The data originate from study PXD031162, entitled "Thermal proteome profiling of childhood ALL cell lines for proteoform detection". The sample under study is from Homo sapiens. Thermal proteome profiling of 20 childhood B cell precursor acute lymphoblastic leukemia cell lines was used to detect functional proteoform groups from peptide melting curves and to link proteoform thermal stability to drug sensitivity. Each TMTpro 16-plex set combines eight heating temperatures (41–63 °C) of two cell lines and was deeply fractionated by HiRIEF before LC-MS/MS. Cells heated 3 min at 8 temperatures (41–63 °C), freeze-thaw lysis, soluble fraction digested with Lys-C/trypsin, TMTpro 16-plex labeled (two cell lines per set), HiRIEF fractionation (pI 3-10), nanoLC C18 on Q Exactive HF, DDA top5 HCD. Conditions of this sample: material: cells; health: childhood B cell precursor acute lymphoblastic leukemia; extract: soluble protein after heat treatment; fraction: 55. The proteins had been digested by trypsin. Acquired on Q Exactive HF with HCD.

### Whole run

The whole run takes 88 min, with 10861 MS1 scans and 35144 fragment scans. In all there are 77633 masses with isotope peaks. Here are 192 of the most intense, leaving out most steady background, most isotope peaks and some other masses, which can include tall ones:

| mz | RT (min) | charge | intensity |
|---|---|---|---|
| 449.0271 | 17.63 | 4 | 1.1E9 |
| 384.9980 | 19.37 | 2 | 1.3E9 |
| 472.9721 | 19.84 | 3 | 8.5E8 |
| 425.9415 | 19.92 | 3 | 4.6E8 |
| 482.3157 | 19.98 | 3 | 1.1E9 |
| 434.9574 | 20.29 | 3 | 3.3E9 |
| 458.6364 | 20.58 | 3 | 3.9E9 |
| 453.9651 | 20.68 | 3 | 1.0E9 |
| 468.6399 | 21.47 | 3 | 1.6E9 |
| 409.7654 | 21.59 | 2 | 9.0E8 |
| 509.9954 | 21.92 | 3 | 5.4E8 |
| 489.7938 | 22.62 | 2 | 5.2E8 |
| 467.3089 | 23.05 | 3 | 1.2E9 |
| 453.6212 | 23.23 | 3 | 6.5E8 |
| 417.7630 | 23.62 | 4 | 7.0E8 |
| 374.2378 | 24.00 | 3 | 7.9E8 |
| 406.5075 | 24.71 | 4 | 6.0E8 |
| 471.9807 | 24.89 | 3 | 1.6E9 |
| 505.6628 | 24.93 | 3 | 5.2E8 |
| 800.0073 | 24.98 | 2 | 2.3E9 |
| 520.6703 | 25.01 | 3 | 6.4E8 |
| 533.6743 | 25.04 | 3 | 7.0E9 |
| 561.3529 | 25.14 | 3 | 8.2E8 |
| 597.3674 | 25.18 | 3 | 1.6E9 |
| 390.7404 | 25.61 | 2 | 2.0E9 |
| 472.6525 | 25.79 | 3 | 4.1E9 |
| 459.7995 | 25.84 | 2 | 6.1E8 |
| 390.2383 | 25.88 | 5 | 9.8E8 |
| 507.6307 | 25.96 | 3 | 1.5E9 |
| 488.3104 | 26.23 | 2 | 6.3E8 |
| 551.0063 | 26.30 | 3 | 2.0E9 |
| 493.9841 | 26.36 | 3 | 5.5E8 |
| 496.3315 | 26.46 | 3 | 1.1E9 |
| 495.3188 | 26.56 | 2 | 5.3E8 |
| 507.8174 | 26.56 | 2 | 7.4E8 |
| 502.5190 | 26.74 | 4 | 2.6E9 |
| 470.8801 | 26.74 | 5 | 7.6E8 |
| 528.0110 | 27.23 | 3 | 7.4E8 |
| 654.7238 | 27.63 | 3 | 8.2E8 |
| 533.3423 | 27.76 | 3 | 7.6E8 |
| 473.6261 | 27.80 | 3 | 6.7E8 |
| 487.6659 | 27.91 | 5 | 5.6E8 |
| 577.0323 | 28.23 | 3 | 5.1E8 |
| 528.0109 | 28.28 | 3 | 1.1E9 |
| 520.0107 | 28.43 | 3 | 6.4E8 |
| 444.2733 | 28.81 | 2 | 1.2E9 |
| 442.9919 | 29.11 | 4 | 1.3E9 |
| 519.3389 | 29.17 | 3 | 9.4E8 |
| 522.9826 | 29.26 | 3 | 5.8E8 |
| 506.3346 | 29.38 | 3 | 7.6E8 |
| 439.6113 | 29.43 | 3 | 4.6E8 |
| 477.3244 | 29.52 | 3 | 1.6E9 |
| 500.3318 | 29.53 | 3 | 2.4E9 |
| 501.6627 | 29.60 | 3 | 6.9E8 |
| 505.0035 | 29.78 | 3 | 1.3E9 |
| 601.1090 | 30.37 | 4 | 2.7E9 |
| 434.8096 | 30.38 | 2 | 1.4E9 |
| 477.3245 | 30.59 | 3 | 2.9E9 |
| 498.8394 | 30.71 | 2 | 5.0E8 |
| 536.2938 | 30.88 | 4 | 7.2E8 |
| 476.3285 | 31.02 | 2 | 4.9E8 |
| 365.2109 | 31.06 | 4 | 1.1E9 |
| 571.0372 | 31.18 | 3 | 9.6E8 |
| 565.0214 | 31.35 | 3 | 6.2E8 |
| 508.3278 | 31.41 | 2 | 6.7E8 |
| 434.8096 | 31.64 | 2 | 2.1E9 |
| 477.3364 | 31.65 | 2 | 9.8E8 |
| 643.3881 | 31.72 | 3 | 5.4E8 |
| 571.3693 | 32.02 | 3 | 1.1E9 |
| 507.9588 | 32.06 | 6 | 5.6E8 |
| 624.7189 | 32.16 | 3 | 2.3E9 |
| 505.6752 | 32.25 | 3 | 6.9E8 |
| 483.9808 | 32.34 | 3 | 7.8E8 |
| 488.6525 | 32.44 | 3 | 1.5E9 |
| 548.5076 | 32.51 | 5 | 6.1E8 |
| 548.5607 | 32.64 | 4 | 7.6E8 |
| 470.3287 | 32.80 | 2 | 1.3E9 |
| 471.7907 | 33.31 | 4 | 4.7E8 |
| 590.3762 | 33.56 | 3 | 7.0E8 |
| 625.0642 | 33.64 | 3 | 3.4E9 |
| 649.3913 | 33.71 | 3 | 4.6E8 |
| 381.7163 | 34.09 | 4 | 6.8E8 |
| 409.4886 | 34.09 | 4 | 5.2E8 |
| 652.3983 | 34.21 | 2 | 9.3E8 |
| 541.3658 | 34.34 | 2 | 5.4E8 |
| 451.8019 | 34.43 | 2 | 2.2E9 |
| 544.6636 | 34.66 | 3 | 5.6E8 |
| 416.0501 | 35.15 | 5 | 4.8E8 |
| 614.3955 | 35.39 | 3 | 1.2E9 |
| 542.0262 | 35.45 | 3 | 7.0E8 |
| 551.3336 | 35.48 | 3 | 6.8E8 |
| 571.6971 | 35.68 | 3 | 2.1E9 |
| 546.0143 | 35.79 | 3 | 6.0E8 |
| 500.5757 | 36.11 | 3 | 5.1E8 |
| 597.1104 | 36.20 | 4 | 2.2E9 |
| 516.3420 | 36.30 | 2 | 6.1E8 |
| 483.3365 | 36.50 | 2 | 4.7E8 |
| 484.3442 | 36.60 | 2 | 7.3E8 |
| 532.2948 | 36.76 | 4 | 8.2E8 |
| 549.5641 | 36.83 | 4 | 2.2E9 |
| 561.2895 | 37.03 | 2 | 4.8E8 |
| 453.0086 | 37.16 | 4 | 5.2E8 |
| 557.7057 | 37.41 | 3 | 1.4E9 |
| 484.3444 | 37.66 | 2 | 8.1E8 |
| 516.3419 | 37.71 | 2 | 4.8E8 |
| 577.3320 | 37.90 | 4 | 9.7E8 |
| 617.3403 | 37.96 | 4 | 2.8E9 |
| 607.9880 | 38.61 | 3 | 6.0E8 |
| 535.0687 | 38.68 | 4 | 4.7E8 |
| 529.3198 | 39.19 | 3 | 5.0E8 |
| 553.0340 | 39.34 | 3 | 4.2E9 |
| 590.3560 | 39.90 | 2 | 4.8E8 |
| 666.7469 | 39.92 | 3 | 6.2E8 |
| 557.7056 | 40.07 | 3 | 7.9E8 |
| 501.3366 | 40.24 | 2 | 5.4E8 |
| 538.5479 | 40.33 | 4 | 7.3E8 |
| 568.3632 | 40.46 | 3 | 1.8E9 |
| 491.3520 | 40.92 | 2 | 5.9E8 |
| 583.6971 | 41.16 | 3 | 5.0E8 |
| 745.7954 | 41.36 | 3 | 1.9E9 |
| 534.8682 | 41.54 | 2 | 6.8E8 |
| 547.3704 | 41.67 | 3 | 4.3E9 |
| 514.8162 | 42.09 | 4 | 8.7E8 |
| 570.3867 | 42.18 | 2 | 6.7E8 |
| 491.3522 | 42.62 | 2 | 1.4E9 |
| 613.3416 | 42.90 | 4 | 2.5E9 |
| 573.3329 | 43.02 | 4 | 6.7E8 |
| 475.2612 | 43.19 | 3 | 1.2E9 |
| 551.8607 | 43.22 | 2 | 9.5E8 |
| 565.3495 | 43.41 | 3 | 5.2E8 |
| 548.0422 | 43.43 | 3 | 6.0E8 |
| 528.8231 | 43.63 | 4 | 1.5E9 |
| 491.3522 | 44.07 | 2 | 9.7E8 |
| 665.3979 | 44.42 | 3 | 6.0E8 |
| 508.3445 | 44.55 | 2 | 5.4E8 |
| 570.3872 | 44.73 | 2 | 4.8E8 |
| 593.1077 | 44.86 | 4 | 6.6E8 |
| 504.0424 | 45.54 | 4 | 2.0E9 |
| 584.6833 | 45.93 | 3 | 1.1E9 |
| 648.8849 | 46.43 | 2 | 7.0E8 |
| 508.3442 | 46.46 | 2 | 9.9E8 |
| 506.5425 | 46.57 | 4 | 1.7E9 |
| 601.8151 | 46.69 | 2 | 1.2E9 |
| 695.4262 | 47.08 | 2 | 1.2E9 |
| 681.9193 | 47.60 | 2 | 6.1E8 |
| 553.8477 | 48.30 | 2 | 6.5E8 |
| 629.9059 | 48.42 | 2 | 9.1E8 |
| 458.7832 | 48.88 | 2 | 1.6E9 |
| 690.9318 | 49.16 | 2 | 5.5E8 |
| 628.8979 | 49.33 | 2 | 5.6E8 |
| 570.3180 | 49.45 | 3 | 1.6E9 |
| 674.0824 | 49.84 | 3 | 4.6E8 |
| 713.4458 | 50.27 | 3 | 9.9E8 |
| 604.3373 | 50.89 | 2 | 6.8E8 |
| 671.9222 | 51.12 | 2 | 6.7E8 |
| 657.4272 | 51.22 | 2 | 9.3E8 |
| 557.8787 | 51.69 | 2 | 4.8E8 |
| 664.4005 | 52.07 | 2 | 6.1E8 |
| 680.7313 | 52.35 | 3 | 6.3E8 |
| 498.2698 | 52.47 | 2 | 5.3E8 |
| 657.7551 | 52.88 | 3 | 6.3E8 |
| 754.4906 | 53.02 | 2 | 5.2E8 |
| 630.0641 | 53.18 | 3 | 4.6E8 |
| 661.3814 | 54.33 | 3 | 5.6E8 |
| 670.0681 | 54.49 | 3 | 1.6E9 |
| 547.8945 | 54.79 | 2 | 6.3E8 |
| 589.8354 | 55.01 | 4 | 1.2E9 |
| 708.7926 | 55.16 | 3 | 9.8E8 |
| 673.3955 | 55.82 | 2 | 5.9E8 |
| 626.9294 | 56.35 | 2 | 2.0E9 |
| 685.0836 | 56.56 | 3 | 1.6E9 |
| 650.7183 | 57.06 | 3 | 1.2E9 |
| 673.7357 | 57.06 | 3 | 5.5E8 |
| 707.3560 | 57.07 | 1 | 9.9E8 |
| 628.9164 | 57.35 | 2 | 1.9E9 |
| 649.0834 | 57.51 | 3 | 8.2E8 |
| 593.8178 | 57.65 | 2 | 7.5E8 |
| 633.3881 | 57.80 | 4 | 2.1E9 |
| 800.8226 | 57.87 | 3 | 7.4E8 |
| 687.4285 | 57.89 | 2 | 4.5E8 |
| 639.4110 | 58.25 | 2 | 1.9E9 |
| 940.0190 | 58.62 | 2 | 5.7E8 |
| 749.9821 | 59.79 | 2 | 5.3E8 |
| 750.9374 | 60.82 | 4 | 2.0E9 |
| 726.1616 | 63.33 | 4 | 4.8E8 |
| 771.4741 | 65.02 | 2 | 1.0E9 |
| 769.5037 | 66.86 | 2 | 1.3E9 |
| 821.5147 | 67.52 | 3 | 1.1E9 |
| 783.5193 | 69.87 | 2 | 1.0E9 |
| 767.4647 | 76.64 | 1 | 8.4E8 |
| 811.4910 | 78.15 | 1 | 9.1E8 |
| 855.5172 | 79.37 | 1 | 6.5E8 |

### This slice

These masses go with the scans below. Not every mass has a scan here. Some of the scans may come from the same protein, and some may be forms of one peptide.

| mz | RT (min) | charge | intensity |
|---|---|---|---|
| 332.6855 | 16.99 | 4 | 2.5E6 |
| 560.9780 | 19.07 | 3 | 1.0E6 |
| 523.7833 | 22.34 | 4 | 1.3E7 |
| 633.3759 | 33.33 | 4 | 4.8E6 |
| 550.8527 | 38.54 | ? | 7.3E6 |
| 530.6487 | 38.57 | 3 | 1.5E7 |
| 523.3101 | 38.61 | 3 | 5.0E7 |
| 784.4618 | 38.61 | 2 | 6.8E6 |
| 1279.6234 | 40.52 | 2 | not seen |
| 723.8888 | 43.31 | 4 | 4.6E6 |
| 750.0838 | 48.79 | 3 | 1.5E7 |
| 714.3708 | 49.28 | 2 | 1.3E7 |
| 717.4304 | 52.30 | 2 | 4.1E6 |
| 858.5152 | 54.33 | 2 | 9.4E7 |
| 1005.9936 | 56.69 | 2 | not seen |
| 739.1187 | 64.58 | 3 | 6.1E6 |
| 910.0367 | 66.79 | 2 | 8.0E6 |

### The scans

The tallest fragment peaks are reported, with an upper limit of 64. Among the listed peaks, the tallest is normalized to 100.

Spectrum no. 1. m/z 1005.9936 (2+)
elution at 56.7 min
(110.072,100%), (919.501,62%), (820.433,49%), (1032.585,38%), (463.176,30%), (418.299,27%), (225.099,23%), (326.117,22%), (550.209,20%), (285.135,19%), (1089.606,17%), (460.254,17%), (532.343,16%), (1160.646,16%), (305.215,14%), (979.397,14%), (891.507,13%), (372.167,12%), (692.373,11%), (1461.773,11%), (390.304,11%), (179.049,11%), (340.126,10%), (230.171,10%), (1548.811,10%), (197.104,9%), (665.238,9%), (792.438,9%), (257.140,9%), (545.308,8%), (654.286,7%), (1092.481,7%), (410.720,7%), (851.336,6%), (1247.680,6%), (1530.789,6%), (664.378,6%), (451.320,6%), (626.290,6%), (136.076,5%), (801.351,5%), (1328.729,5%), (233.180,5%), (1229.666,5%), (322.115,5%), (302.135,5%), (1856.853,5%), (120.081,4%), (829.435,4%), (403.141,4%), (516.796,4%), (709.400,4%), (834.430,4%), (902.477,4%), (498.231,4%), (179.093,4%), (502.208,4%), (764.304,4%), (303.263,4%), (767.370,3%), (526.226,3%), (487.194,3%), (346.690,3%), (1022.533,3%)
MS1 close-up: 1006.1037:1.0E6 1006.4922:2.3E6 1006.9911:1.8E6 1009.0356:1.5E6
Match: [TMTpro]-LNC[Carbamidomethyl]QVIGASVDSHFC[Carbamidomethyl]
Assignment confidence: very strong
Source protein: Peroxiredoxin-1 (PRDX1, Q06830)
Fragment ions: 179.049 -> y1 +C[Carbamidomethyl]; 326.117 -> y2 +F; 463.176 -> y3 +H; 550.209 -> y4 +S; 665.238 -> y5 +D; 764.304 -> y6 +V; 851.336 -> y7 +S; 979.397 -> y9 +GA; 1092.481 -> y10 +I; 418.299 -> b1 +[TMTpro]-L; 532.343 -> b2 +N; 692.373 -> b3 +C[Carbamidomethyl]; 820.433 -> b4 +Q; 919.501 -> b5 +V; 1032.585 -> b6 +I; 1089.606 -> b7 +G; 1160.646 -> b8 +A; 1247.680 -> b9 +S; 1461.773 -> b11 +VD; 1548.811 -> b12 +S; 902.477 -> b5-17; 1229.666 -> b9-18; 1328.729 -> b10-18; 1530.789 -> b12-18; 834.430 -> b13-18^2+; 390.304 -> a1; 664.378 -> a3; 792.438 -> a4; 891.507 -> a5; 197.104 -> int SH-28; 225.099 -> int SH; 257.140 -> int HF-28; 285.135 -> int HF; 302.135 -> int SVD; 322.115 -> int DSH-18; 340.126 -> int DSH; 372.167 -> int SHF; 403.141 -> int NC[Carbamidomethyl]Q; 487.194 -> int DSHF; 502.208 -> int NC[Carbamidomethyl]QV; 110.072 -> immonium H; 120.081 -> immonium F; 305.215 -> cleaved tag

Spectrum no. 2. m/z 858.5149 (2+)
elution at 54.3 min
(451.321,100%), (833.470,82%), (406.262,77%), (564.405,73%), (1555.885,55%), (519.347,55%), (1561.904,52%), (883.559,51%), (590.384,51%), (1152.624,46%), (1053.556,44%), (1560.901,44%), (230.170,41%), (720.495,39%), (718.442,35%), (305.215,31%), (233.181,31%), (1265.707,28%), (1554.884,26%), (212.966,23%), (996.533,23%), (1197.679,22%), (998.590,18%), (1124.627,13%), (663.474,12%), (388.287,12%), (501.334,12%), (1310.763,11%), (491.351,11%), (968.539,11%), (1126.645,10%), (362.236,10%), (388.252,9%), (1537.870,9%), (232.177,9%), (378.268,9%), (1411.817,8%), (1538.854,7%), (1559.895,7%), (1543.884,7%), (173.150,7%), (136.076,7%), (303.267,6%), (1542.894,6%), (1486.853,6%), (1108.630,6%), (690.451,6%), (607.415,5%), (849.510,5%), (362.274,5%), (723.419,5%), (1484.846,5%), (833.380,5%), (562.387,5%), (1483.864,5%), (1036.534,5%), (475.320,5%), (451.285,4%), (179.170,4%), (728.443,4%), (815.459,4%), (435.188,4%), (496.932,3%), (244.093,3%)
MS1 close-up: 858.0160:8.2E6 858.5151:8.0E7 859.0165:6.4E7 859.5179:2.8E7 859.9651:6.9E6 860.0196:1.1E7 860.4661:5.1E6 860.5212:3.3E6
Match: [TMTpro]-TIAQDYGVLK[TMTpro]
Assignment confidence: very strong
Source protein: Peroxiredoxin-1 (PRDX1, Q06830)
Fragment ions: 451.321 -> y1 +K[TMTpro]; 564.405 -> y2 +L; 663.474 -> y3 +V; 720.495 -> y4 +G; 883.559 -> y5 +Y; 998.590 -> y6 +D; 1126.645 -> y7 +Q; 1197.679 -> y8 +A; 1310.763 -> y9 +I; 406.262 -> b1 +[TMTpro]-T; 519.347 -> b2 +I; 590.384 -> b3 +A; 718.442 -> b4 +Q; 833.470 -> b5 +D; 996.533 -> b6 +Y; 1053.556 -> b7 +G; 1152.624 -> b8 +V; 1265.707 -> b9 +L; 1108.630 -> y7-18; 501.334 -> b2-18; 815.459 -> b5-18; 1036.534 -> b7-17; 378.268 -> a1; 491.351 -> a2; 562.387 -> a3; 690.451 -> a4; 968.539 -> a6; 1124.627 -> a8; 849.510 -> precursor-18^2+; 244.093 -> int QD; 435.188 -> int DYGV; 136.076 -> immonium Y; 305.215 -> cleaved tag

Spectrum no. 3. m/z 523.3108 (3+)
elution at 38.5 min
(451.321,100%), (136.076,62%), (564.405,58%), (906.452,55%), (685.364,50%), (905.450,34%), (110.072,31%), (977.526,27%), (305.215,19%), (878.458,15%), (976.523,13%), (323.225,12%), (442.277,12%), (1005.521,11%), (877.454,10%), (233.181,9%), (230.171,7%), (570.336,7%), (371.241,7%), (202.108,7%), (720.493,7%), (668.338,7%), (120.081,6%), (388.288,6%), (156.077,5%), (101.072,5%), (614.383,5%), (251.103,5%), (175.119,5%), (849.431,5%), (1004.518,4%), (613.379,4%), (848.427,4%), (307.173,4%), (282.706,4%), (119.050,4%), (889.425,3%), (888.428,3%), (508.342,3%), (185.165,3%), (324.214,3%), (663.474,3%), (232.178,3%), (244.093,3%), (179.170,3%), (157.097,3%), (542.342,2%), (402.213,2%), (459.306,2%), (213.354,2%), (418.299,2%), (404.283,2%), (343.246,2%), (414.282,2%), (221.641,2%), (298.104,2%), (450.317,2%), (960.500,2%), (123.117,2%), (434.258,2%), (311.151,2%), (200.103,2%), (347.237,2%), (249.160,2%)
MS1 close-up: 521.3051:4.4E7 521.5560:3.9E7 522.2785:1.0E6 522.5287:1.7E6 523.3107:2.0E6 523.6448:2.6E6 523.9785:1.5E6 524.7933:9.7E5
Relative to scan 2, this peptide measures about 148.10 Da lighter. Recurring here: scan 2's y1, y2, y3 and y4. Shifted by that mass: scan 2's b2 to 371.241 (b3 here), b3 to 442.277 (b4 here), b4 to 570.336 (b5 here), b5 to 685.364 (b6 here), b6 to 848.427 (b7 here).
Match: RTIAQDYGVLK[TMTpro]
Assignment confidence: very strong
Source protein: Peroxiredoxin-1 (PRDX1, Q06830)
Fragment ions: 451.321 -> y1 +K[TMTpro]; 564.405 -> y2 +L; 282.706 -> y2^2+; 663.474 -> y3 +V; 720.493 -> y4 +G; 371.241 -> b3 +RTI; 442.277 -> b4 +A; 221.641 -> b4^2+; 570.336 -> b5 +Q; 685.364 -> b6 +D; 848.427 -> b7 +Y; 905.450 -> b8 +G; 1004.518 -> b9 +V; 668.338 -> b6-17; 888.428 -> b8-17; 343.246 -> a3; 414.282 -> a4; 542.342 -> a5; 877.454 -> a8; 976.523 -> a9; 157.097 -> int GV; 200.103 -> int AQ; 244.093 -> int QD; 101.072 -> immonium Q; 136.076 -> immonium Y; 305.215 -> cleaved tag; 849.431 -> b7 M+1; 889.425 -> b8-17 M+1

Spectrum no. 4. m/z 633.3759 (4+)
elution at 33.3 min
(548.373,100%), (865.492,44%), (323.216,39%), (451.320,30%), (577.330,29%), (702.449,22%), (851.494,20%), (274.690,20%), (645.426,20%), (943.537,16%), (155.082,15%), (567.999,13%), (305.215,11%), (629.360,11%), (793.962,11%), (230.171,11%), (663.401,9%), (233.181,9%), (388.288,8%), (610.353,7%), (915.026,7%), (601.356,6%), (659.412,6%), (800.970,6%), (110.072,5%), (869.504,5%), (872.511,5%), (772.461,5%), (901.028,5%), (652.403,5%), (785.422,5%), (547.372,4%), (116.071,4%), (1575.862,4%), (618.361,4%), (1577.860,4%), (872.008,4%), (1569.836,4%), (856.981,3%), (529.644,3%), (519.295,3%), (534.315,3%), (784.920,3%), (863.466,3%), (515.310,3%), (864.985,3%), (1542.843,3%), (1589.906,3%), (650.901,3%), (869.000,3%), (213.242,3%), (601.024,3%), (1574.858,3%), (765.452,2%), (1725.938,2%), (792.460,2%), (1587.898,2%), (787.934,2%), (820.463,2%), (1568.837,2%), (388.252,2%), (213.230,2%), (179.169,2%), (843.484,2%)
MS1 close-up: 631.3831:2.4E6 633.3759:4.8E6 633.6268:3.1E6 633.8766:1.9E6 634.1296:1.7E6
Match: [TMTpro]-RK[TMTpro]PSPEPE[Methyl]GEVGPPK[TMTpro]
Assignment confidence: very weak
Runners-up: [TMTpro]-RK[TMTpro]PSPE[Methyl]PEGEVGPPK[TMTpro], very weak; [TMTpro]-RK[TMTpro]PSPEPEGE[Methyl]VGPPK[TMTpro], very weak
The doubt is over which residue is modified.
Source protein: Interferon regulatory factor 2-binding protein 2 (IRF2BP2, Q7Z5L9)
Fragment ions for the leading candidate: 451.320 -> y1 +K[TMTpro]; 548.373 -> y2 +P; 274.690 -> y2^2+; 645.426 -> y3 +P; 323.216 -> y3^2+; 702.449 -> y4 +G; 652.403 -> b6^2+; 772.461 -> b8^2+ +PE[Methyl]; 515.310 -> b8^3+; 800.970 -> b9^2+ +G; 534.315 -> b9^3+; 865.492 -> b10^2+ +E; 577.330 -> b10^3+; 915.026 -> b11^2+ +V; 610.353 -> b11^3+; 943.537 -> b12^2+ +G; 629.360 -> b12^3+; 792.460 -> b9-17^2+; 856.981 -> b10-17^2+; 155.082 -> int GP; 305.215 -> cleaved tag

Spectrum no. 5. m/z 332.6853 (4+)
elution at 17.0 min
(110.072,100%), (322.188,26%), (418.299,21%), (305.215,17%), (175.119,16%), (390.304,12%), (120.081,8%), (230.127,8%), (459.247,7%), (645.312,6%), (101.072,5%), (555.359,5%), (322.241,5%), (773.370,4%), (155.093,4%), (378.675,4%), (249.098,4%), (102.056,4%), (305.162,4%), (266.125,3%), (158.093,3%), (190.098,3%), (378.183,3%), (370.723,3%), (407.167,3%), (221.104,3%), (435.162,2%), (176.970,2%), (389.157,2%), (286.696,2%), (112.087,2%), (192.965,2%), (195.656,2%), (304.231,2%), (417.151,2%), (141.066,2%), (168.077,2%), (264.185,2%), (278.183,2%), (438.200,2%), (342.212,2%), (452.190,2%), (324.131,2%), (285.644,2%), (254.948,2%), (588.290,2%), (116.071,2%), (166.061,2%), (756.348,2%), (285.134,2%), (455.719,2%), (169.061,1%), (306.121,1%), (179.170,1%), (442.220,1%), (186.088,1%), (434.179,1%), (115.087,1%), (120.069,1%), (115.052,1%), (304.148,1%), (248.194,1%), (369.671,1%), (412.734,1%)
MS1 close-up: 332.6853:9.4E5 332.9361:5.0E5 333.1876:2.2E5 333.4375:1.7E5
Match: [TMTpro]-IHQGEHFR
Assignment confidence: very strong
Source protein: Ubiquitin carboxyl-terminal hydrolase 7 (USP7, Q93009)
Fragment ions: 175.119 -> y1 +R; 322.188 -> y2 +F; 459.247 -> y3 +H; 230.127 -> y3^2+; 588.290 -> y4 +E; 645.312 -> y5 +G; 773.370 -> y6 +Q; 455.719 -> y7^2+ +H; 304.148 -> y7^3+; 418.299 -> b1 +[TMTpro]-I; 555.359 -> b2 +H; 278.183 -> b2^2+; 342.212 -> b3^2+ +Q; 370.723 -> b4^2+ +G; 158.093 -> y1-17; 305.162 -> y2-17; 442.220 -> y3-17; 285.644 -> y4-18^2+; 756.348 -> y6-17; 378.183 -> y6-18^2+; 378.675 -> y6-17^2+; 390.304 -> a1; 186.088 -> int QG; 266.125 -> int HQ; 285.134 -> int HF; 306.121 -> int GEH-18; 324.131 -> int GEH; 452.190 -> int HQGE; 101.072 -> immonium Q; 102.056 -> immonium E; 110.072 -> immonium H; 112.087 -> immonium R-17; 120.081 -> immonium F; 305.215 -> cleaved tag

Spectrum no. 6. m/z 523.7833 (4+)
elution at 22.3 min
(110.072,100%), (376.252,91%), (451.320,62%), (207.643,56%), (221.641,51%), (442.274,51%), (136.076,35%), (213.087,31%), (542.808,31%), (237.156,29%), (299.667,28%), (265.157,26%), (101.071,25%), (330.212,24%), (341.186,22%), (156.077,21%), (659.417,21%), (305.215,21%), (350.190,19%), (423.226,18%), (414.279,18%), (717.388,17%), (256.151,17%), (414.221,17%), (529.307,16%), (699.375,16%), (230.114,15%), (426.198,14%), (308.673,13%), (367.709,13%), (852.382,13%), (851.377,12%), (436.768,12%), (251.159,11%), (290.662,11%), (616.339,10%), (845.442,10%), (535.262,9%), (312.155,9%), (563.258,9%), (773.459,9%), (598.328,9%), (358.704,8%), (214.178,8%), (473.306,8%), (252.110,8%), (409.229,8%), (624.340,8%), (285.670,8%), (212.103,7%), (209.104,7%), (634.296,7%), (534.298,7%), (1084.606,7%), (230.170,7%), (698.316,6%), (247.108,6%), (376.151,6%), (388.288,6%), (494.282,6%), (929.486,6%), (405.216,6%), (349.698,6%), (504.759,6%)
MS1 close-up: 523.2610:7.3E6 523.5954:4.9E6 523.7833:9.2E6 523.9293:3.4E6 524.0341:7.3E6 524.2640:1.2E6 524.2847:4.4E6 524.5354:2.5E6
Match: [TMTpro]-HSSTQYPDVNHAK[TMTpro]
Assignment confidence: very strong
Source protein: Malate dehydrogenase, cytoplasmic (MDH1, P40925)
Fragment ions: 451.320 -> y1 +K[TMTpro]; 659.417 -> y3 +HA; 330.212 -> y3^2+; 773.459 -> y4 +N; 436.768 -> y5^2+ +V; 494.282 -> y6^2+ +D; 1084.606 -> y7 +P; 542.808 -> y7^2+; 624.340 -> y8^2+ +Y; 442.274 -> b1 +[TMTpro]-H; 221.641 -> b1^2+; 529.307 -> b2 +S; 265.157 -> b2^2+; 616.339 -> b3 +S; 308.673 -> b3^2+; 717.388 -> b4 +T; 845.442 -> b5 +Q; 423.226 -> b5^2+; 504.759 -> b6^2+ +Y; 534.298 -> y7-17^2+; 256.151 -> b2-18^2+; 598.328 -> b3-18; 299.667 -> b3-18^2+; 699.375 -> b4-18; 350.190 -> b4-18^2+; 414.221 -> b5-18^2+; 414.279 -> a1; 209.104 -> int HA; 212.103 -> int TQ-18; 213.087 -> int PD; 230.114 -> int TQ; 252.110 -> int NH; 312.155 -> int PDV; 376.151 -> int YPD; 426.198 -> int PDVN; 563.258 -> int PDVNH; 634.296 -> int PDVNHA; 101.071 -> immonium Q; 110.072 -> immonium H; 136.076 -> immonium Y; 305.215 -> cleaved tag

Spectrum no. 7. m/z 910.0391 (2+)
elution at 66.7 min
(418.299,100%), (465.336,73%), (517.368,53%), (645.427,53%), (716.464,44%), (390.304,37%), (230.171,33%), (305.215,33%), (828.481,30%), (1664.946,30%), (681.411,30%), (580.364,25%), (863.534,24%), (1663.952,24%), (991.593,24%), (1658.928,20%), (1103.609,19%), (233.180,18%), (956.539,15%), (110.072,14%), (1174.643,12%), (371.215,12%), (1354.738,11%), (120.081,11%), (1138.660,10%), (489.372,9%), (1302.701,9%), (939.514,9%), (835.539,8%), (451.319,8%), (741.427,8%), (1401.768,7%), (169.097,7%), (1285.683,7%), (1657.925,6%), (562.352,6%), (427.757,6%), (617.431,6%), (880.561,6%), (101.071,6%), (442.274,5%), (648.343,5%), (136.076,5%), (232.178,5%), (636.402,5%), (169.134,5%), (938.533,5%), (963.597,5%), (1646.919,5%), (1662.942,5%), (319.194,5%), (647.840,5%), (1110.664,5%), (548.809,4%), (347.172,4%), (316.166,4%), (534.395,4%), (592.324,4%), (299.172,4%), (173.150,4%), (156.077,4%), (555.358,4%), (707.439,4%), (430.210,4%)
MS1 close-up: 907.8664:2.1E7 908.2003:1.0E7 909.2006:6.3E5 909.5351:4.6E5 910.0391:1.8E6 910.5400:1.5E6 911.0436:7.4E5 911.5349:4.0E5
Match: unassigned

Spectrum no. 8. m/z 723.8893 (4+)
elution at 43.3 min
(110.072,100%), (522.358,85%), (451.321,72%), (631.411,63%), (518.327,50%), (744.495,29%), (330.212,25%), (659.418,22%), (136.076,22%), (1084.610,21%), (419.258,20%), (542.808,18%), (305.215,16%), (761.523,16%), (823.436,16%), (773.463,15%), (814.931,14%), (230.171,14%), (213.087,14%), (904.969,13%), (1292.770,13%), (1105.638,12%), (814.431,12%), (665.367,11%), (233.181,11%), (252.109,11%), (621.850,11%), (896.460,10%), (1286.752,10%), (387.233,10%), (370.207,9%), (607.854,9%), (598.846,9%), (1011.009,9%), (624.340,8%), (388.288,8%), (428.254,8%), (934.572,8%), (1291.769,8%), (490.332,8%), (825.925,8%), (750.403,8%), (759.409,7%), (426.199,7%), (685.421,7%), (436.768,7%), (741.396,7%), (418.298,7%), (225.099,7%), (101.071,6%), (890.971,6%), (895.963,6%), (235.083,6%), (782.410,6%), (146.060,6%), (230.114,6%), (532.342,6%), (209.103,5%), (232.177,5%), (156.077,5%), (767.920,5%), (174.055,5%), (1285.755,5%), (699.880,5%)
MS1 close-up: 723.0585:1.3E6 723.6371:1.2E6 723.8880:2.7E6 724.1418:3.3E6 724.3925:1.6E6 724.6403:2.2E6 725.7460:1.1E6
Compared with scan 6, this peptide measures about 800.42 Da heavier. Recurring here: scan 6's y1, y3, y3^2+, y4, y5^2+, y7, y7^2+ and y8^2+. Moved by the same mass, divided by the ion's charge: that scan's b1^2+ to 621.850 (b8^2+ here), b2^2+ to 665.367 (b9^2+ here), b5^2+ to 823.436 (b12^2+ here), b6^2+ to 904.969 (b13^2+ here).
Match: [TMTpro]-NVIIW[Trp->Kynurenin]GNHSSTQYPDVNHAK[TMTpro]
Assignment confidence: strong
Source protein: Malate dehydrogenase, cytoplasmic (MDH1, P40925)
Fragment ions: 451.321 -> y1 +K[TMTpro]; 522.358 -> y2 +A; 659.418 -> y3 +H; 330.212 -> y3^2+; 773.463 -> y4 +N; 387.233 -> y4^2+; 436.768 -> y5^2+ +V; 1084.610 -> y7 +PD; 542.808 -> y7^2+; 624.340 -> y8^2+ +Y; 782.410 -> y11^2+ +STQ; 825.925 -> y12^2+ +S; 419.258 -> b1 +[TMTpro]-N; 518.327 -> b2 +V; 631.411 -> b3 +I; 744.495 -> b4 +I; 934.572 -> b5 +W[Trp->Kynurenin]; 1105.638 -> b7 +GN; 621.850 -> b8^2+ +H; 665.367 -> b9^2+ +S; 759.409 -> b11^2+ +ST; 823.436 -> b12^2+ +Q; 904.969 -> b13^2+ +Y; 1011.009 -> b15^2+ +PD; 428.254 -> y5-17^2+; 699.880 -> b10-18^2+; 750.403 -> b11-18^2+; 814.431 -> b12-18^2+; 814.931 -> b12-17^2+; 895.963 -> b13-18^2+; 896.460 -> b13-17^2+; 490.332 -> a2; 209.103 -> int HA; 213.087 -> int PD; 225.099 -> int HS; 230.114 -> int TQ; 252.109 -> int NH; 426.199 -> int PDVN; 101.071 -> immonium Q; 110.072 -> immonium H; 136.076 -> immonium Y; 305.215 -> cleaved tag

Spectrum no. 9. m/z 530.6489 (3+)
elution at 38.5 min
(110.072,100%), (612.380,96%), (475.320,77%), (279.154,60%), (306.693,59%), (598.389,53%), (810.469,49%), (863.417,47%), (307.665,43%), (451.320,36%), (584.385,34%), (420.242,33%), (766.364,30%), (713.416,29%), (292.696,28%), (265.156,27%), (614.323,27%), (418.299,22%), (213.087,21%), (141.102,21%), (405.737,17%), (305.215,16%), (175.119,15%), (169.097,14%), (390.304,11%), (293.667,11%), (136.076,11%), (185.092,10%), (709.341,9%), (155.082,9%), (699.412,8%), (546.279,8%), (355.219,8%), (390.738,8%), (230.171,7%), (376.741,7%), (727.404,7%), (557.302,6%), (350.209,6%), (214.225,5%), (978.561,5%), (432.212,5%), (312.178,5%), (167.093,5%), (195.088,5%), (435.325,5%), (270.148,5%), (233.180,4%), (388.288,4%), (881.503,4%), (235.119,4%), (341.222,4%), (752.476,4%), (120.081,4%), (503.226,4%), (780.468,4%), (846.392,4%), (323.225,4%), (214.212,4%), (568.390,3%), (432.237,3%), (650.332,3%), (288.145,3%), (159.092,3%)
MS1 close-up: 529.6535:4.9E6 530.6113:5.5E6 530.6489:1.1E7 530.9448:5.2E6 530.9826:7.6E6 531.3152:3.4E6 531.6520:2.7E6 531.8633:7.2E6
Match: [TMTpro]-IGHPAPN[Deamidated]FK[TMTpro]
Assignment confidence: very strong
Source protein: Peroxiredoxin-1 (PRDX1, Q06830)
Fragment ions: 451.320 -> y1 +K[TMTpro]; 598.389 -> y2 +F; 713.416 -> y3 +N[Deamidated]; 810.469 -> y4 +P; 405.737 -> y4^2+; 881.503 -> y5 +A; 978.561 -> y6 +P; 418.299 -> b1 +[TMTpro]-I; 475.320 -> b2 +G; 612.380 -> b3 +H; 306.693 -> b3^2+; 355.219 -> b4^2+ +P; 780.468 -> b5 +A; 390.738 -> b5^2+; 390.304 -> a1; 584.385 -> a3; 752.476 -> a5; 141.102 -> int PA-28; 167.093 -> int GH-28; 169.097 -> int PA; 185.092 -> int PN[Deamidated]-28; 195.088 -> int GH; 213.087 -> int PN[Deamidated]; 235.119 -> int HP; 110.072 -> immonium H; 120.081 -> immonium F; 305.215 -> cleaved tag

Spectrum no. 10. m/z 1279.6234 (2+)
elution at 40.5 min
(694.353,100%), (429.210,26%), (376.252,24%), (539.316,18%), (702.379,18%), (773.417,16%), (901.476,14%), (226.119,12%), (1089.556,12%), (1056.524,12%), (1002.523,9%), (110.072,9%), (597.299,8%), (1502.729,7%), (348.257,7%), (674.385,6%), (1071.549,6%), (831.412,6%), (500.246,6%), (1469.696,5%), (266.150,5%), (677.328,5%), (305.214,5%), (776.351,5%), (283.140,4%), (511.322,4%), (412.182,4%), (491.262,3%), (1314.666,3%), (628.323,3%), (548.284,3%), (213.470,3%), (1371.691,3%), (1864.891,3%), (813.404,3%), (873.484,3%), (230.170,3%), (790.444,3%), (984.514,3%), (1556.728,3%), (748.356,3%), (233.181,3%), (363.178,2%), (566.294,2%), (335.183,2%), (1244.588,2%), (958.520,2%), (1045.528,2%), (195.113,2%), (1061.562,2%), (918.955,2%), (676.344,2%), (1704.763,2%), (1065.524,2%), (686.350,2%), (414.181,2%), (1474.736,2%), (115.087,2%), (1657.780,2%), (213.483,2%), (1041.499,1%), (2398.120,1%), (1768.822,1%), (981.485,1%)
Match: [TMTpro]-AYYAQTSPQGMPQHPPAPQGQ
Assignment confidence: very strong
Source protein: Far upstream element-binding protein 1 (FUBP1, Q96AE4)
Fragment ions: 429.210 -> y4; 500.246 -> y5 +A; 597.299 -> y6 +P; 694.353 -> y7 +P; 831.412 -> y8 +H; 1056.524 -> y10 +PQ; 1244.588 -> y12 +GM; 1469.696 -> y14 +PQ; 1556.728 -> y15 +S; 1657.780 -> y16 +T; 376.252 -> b1 +[TMTpro]-A; 539.316 -> b2 +Y; 702.379 -> b3 +Y; 773.417 -> b4 +A; 901.476 -> b5 +Q; 1002.523 -> b6 +T; 1089.556 -> b7 +S; 1314.666 -> b9 +PQ; 1371.691 -> b10 +G; 1502.729 -> b11 +M; 1864.891 -> b14 +PQH; 981.485 -> b15^2+ +P; 1065.524 -> b17^2+ +PA; 412.182 -> y4-17; 677.328 -> y7-17; 1768.822 -> y17-17; 984.514 -> b6-18; 1071.549 -> b7-18; 348.257 -> a1; 511.322 -> a2; 674.385 -> a3; 873.484 -> a5; 1061.562 -> a7; 1474.736 -> a11; 195.113 -> int PP; 226.119 -> int PQ; 266.150 -> int PPA; 283.140 -> int PQG; 363.178 -> int PQH; 414.181 -> int PQGM; 491.262 -> int PPAPQ; 548.284 -> int PPAPQG; 628.323 -> int PQHPPA; 110.072 -> immonium H; 305.214 -> cleaved tag

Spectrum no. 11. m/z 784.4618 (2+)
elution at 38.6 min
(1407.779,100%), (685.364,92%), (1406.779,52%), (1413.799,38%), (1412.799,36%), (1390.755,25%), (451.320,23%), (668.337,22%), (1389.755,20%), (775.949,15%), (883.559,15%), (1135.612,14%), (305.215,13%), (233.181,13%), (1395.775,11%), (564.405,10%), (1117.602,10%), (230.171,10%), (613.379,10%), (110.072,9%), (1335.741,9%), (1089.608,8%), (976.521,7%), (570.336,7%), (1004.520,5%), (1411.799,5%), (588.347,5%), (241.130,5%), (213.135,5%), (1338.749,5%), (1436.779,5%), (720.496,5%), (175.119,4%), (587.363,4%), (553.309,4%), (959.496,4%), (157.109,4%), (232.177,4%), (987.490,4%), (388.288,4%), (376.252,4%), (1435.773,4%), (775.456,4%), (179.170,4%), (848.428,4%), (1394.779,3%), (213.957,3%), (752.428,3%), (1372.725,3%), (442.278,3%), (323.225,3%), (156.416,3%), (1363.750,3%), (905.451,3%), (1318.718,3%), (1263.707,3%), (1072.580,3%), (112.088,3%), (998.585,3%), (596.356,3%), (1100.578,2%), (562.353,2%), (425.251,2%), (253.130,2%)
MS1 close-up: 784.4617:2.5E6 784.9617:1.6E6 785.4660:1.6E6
Same neutral mass as scan 3, at another charge and at about the same time. Shared peaks include that scan's b5, b6, b7, b8, b9, y1, y2 and y4.
Match: RTIAQDYGVLK[TMTpro]
Assignment confidence: very strong
Source protein: Peroxiredoxin-1 (PRDX1, Q06830)
Fragment ions: 451.320 -> y1 +K[TMTpro]; 564.405 -> y2 +L; 720.496 -> y4 +GV; 883.559 -> y5 +Y; 998.585 -> y6 +D; 442.278 -> b4; 570.336 -> b5 +Q; 685.364 -> b6 +D; 848.428 -> b7 +Y; 905.451 -> b8 +G; 1004.520 -> b9 +V; 1117.602 -> b10 +L; 1394.779 -> y10-17; 241.130 -> b2-17; 425.251 -> b4-17; 553.309 -> b5-17; 668.337 -> b6-17; 987.490 -> b9-17; 1100.578 -> b10-17; 976.521 -> a9; 1089.608 -> a10; 775.456 -> precursor-18^2+; 775.949 -> precursor-17^2+; 112.088 -> immonium R-17; 305.215 -> cleaved tag

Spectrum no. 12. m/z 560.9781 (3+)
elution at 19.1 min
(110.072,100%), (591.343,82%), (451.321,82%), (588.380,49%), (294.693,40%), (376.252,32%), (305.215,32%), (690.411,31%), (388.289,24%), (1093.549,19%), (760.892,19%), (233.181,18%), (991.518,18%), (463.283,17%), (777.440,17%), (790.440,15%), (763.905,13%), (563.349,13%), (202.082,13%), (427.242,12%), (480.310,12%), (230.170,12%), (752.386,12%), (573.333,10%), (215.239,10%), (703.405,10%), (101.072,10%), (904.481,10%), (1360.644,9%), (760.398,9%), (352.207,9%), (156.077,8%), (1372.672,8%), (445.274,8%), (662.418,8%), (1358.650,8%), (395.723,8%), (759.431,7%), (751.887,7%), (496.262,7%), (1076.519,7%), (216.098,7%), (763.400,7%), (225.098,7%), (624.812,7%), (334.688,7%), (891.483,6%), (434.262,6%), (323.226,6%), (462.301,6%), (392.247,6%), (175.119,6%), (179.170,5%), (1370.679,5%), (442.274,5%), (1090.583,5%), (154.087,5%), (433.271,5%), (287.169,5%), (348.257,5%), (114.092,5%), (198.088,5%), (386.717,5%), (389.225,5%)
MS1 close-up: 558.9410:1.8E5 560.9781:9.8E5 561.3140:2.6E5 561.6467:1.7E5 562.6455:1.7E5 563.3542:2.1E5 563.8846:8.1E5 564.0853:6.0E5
Match: [TMTpro]-ASQVSNSDHK[TMTpro]
Assignment confidence: very strong
Source protein: N-terminal kinase-like protein (SCYL1, Q96KG9)
Fragment ions: 451.321 -> y1 +K[TMTpro]; 588.380 -> y2 +H; 294.693 -> y2^2+; 703.405 -> y3 +D; 352.207 -> y3^2+; 790.440 -> y4 +S; 395.723 -> y4^2+; 904.481 -> y5 +N; 991.518 -> y6 +S; 496.262 -> y6^2+; 1090.583 -> y7 +V; 376.252 -> b1 +[TMTpro]-A; 463.283 -> b2 +S; 591.343 -> b3 +Q; 690.411 -> b4 +V; 777.440 -> b5 +S; 891.483 -> b6 +N; 1093.549 -> b8 +SD; 386.717 -> y4-18^2+; 445.274 -> b2-18; 573.333 -> b3-18; 759.431 -> b5-18; 1076.519 -> b8-17; 348.257 -> a1; 563.349 -> a3; 662.418 -> a4; 198.088 -> int SQ-18; 202.082 -> int SN; 216.098 -> int SQ; 101.072 -> immonium Q; 110.072 -> immonium H; 305.215 -> cleaved tag

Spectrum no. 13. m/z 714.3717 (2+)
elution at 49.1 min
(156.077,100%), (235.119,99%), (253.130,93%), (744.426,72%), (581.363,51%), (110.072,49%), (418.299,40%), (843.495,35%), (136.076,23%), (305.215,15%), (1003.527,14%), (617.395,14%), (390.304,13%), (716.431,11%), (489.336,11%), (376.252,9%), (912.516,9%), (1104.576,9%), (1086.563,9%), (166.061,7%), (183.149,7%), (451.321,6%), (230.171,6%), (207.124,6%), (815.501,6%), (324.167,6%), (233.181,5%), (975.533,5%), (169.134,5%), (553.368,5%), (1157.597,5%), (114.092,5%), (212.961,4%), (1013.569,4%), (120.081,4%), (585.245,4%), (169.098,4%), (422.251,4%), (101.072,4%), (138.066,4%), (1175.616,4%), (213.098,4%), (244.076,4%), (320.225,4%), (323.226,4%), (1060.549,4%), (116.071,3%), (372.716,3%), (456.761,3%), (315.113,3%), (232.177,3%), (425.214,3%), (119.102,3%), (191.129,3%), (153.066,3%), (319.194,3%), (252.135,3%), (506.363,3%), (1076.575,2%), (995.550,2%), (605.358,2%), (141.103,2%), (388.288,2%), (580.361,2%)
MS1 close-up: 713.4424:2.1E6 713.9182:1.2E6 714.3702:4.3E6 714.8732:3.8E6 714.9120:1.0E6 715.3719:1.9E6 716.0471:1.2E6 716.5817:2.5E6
Match: [TMTpro]-LYYVC[Carbamidomethyl]TAPH
Assignment confidence: very strong
Source protein: DNA-directed RNA polymerase II subunit RPB9 (POLR2I, P36954)
Fragment ions: 156.077 -> y1 +H; 253.130 -> y2 +P; 324.167 -> y3 +A; 425.214 -> y4 +T; 585.245 -> y5 +C[Carbamidomethyl]; 418.299 -> b1 +[TMTpro]-L; 581.363 -> b2 +Y; 744.426 -> b3 +Y; 843.495 -> b4 +V; 1003.527 -> b5 +C[Carbamidomethyl]; 1104.576 -> b6 +T; 1175.616 -> b7 +A; 138.066 -> y1-18; 235.119 -> y2-18; 1086.563 -> b6-18; 1157.597 -> b7-18; 390.304 -> a1; 553.368 -> a2; 716.431 -> a3; 815.501 -> a4; 975.533 -> a5; 1076.575 -> a6; 141.103 -> int AP-28; 169.098 -> int AP; 110.072 -> immonium H; 136.076 -> immonium Y; 305.215 -> cleaved tag

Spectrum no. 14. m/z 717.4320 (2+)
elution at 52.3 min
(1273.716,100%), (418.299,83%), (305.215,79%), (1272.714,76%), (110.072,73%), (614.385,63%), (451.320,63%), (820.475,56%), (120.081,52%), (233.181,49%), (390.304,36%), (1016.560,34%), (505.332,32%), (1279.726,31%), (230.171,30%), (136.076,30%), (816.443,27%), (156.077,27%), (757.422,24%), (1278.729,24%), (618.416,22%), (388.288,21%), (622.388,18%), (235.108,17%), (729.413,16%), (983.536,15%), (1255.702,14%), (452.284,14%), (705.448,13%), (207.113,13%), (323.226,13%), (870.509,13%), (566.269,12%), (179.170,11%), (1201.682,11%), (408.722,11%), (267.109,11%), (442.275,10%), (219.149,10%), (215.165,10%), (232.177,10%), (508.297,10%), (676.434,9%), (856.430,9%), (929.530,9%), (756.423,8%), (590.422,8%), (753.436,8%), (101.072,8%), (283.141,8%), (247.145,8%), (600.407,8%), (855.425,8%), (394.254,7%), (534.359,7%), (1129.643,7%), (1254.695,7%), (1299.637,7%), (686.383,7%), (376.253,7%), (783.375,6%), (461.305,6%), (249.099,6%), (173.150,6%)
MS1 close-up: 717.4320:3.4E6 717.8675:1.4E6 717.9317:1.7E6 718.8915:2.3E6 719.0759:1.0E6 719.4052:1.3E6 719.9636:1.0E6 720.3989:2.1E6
Match: [TMTpro]-ISLSDYK[TMTpro]
Assignment confidence: very strong
Source protein: Peroxiredoxin-1 (PRDX1, Q06830)
Fragment ions: 451.320 -> y1 +K[TMTpro]; 614.385 -> y2 +Y; 729.413 -> y3 +D; 816.443 -> y4 +S; 408.722 -> y4^2+; 929.530 -> y5 +L; 1016.560 -> y6 +S; 418.299 -> b1 +[TMTpro]-I; 505.332 -> b2 +S; 618.416 -> b3 +L; 705.448 -> b4 +S; 820.475 -> b5 +D; 983.536 -> b6 +Y; 600.407 -> b3-18; 390.304 -> a1; 590.422 -> a3; 136.076 -> immonium Y; 305.215 -> cleaved tag

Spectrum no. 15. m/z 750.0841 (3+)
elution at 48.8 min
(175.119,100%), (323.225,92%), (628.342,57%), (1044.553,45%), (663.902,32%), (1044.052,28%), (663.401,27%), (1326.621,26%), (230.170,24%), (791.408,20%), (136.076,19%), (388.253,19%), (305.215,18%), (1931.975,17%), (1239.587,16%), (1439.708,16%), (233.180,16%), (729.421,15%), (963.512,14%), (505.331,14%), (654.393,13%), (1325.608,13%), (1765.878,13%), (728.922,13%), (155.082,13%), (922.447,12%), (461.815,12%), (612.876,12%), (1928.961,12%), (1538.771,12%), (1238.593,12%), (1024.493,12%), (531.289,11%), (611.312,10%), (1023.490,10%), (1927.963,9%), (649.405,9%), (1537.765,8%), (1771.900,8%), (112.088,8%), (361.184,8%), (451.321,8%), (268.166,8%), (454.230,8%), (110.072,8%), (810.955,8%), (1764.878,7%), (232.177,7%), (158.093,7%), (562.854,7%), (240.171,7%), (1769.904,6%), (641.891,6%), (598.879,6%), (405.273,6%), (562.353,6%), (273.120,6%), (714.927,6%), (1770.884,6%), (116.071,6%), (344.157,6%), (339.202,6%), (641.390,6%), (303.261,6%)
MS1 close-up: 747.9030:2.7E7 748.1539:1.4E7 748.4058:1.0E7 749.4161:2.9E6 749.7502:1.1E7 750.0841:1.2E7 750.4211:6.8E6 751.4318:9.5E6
Match: none found

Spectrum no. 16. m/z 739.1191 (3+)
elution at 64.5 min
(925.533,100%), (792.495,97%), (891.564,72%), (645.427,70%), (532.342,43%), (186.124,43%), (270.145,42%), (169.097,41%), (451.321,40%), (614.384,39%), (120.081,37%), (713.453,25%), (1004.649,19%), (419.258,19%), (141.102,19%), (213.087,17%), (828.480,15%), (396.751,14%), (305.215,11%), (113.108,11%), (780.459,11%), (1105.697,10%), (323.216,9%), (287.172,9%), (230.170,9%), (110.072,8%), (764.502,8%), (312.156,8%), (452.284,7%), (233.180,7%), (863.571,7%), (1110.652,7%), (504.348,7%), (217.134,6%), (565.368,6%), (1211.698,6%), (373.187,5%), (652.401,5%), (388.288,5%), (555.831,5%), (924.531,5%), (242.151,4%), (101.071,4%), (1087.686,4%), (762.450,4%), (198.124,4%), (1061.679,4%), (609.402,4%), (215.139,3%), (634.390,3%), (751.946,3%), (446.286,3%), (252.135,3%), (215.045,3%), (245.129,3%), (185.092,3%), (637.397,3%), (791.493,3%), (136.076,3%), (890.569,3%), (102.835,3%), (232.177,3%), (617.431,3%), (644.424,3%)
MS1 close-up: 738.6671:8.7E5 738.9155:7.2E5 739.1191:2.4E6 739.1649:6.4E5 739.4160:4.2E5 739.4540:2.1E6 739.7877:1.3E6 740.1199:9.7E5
Match: [TMTpro]-FAVGIVIGRNGEMIK[TMTpro] isolated at M+3
Assignment confidence: weak
Source protein: Far upstream element-binding protein 1 (FUBP1, Q96AE4) (or a close relative), if the peptide is right
Fragment ions: 451.321 -> y1 +K[TMTpro]; 452.284 -> b1 +[TMTpro]-F; 792.495 -> b5; 891.564 -> b6 +V; 1004.649 -> b7 +I; 1061.679 -> b8 +G; 764.502 -> a5; 863.571 -> a6; 120.081 -> immonium F; 305.215 -> cleaved tag

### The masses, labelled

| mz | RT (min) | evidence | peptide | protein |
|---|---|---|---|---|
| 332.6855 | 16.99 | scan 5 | [TMTpro]-IHQGEHFR | USP7 |
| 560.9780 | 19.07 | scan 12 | [TMTpro]-ASQVSNSDHK[TMTpro] | SCYL1 |
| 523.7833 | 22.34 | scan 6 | [TMTpro]-HSSTQYPDVNHAK[TMTpro] | MDH1 |
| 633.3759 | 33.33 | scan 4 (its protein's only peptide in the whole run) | [TMTpro]-RK[TMTpro]PSPEPE[Methyl]GEVGPPK[TMTpro] (site uncertain) | IRF2BP2 (rests on one peptide) |
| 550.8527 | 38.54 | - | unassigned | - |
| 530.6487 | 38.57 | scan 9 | [TMTpro]-IGHPAPN[Deamidated]FK[TMTpro] | PRDX1 |
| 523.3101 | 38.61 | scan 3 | RTIAQDYGVLK[TMTpro] | PRDX1 |
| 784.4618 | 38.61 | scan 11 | RTIAQDYGVLK[TMTpro] | PRDX1 |
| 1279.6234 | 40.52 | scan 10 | [TMTpro]-AYYAQTSPQGMPQHPPAPQGQ | FUBP1 |
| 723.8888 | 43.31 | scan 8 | [TMTpro]-NVIIW[Trp->Kynurenin]GNHSSTQYPDVNHAK[TMTpro] | MDH1 |
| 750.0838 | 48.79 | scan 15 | unassigned | - |
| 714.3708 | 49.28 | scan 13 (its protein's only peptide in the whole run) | [TMTpro]-LYYVC[Carbamidomethyl]TAPH | POLR2I (rests on one peptide) |
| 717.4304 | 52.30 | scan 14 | [TMTpro]-ISLSDYK[TMTpro] | PRDX1 |
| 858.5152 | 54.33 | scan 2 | [TMTpro]-TIAQDYGVLK[TMTpro] | PRDX1 |
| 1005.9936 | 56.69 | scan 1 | [TMTpro]-LNC[Carbamidomethyl]QVIGASVDSHFC[Carbamidomethyl] | PRDX1 |
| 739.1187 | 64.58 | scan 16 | [TMTpro]-FAVGIVIGRNGEMIK[TMTpro] isolated at M+3 (only a guess) | FUBP1 (or a close relative), if the peptide is right |
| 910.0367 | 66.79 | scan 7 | unassigned | - |

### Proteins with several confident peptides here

- Scans 1, 2, 3, 9, 11 and 14: 5 peptides of Peroxiredoxin-1 (PRDX1, Q06830). These scans cover residues 8-16, 29-35, 69-83 and 110-120 of its 199 residues.
- Scans 6 and 8: 2 peptides of Malate dehydrogenase, cytoplasmic (MDH1, P40925). These scans cover residues 180-199 of its 334 residues.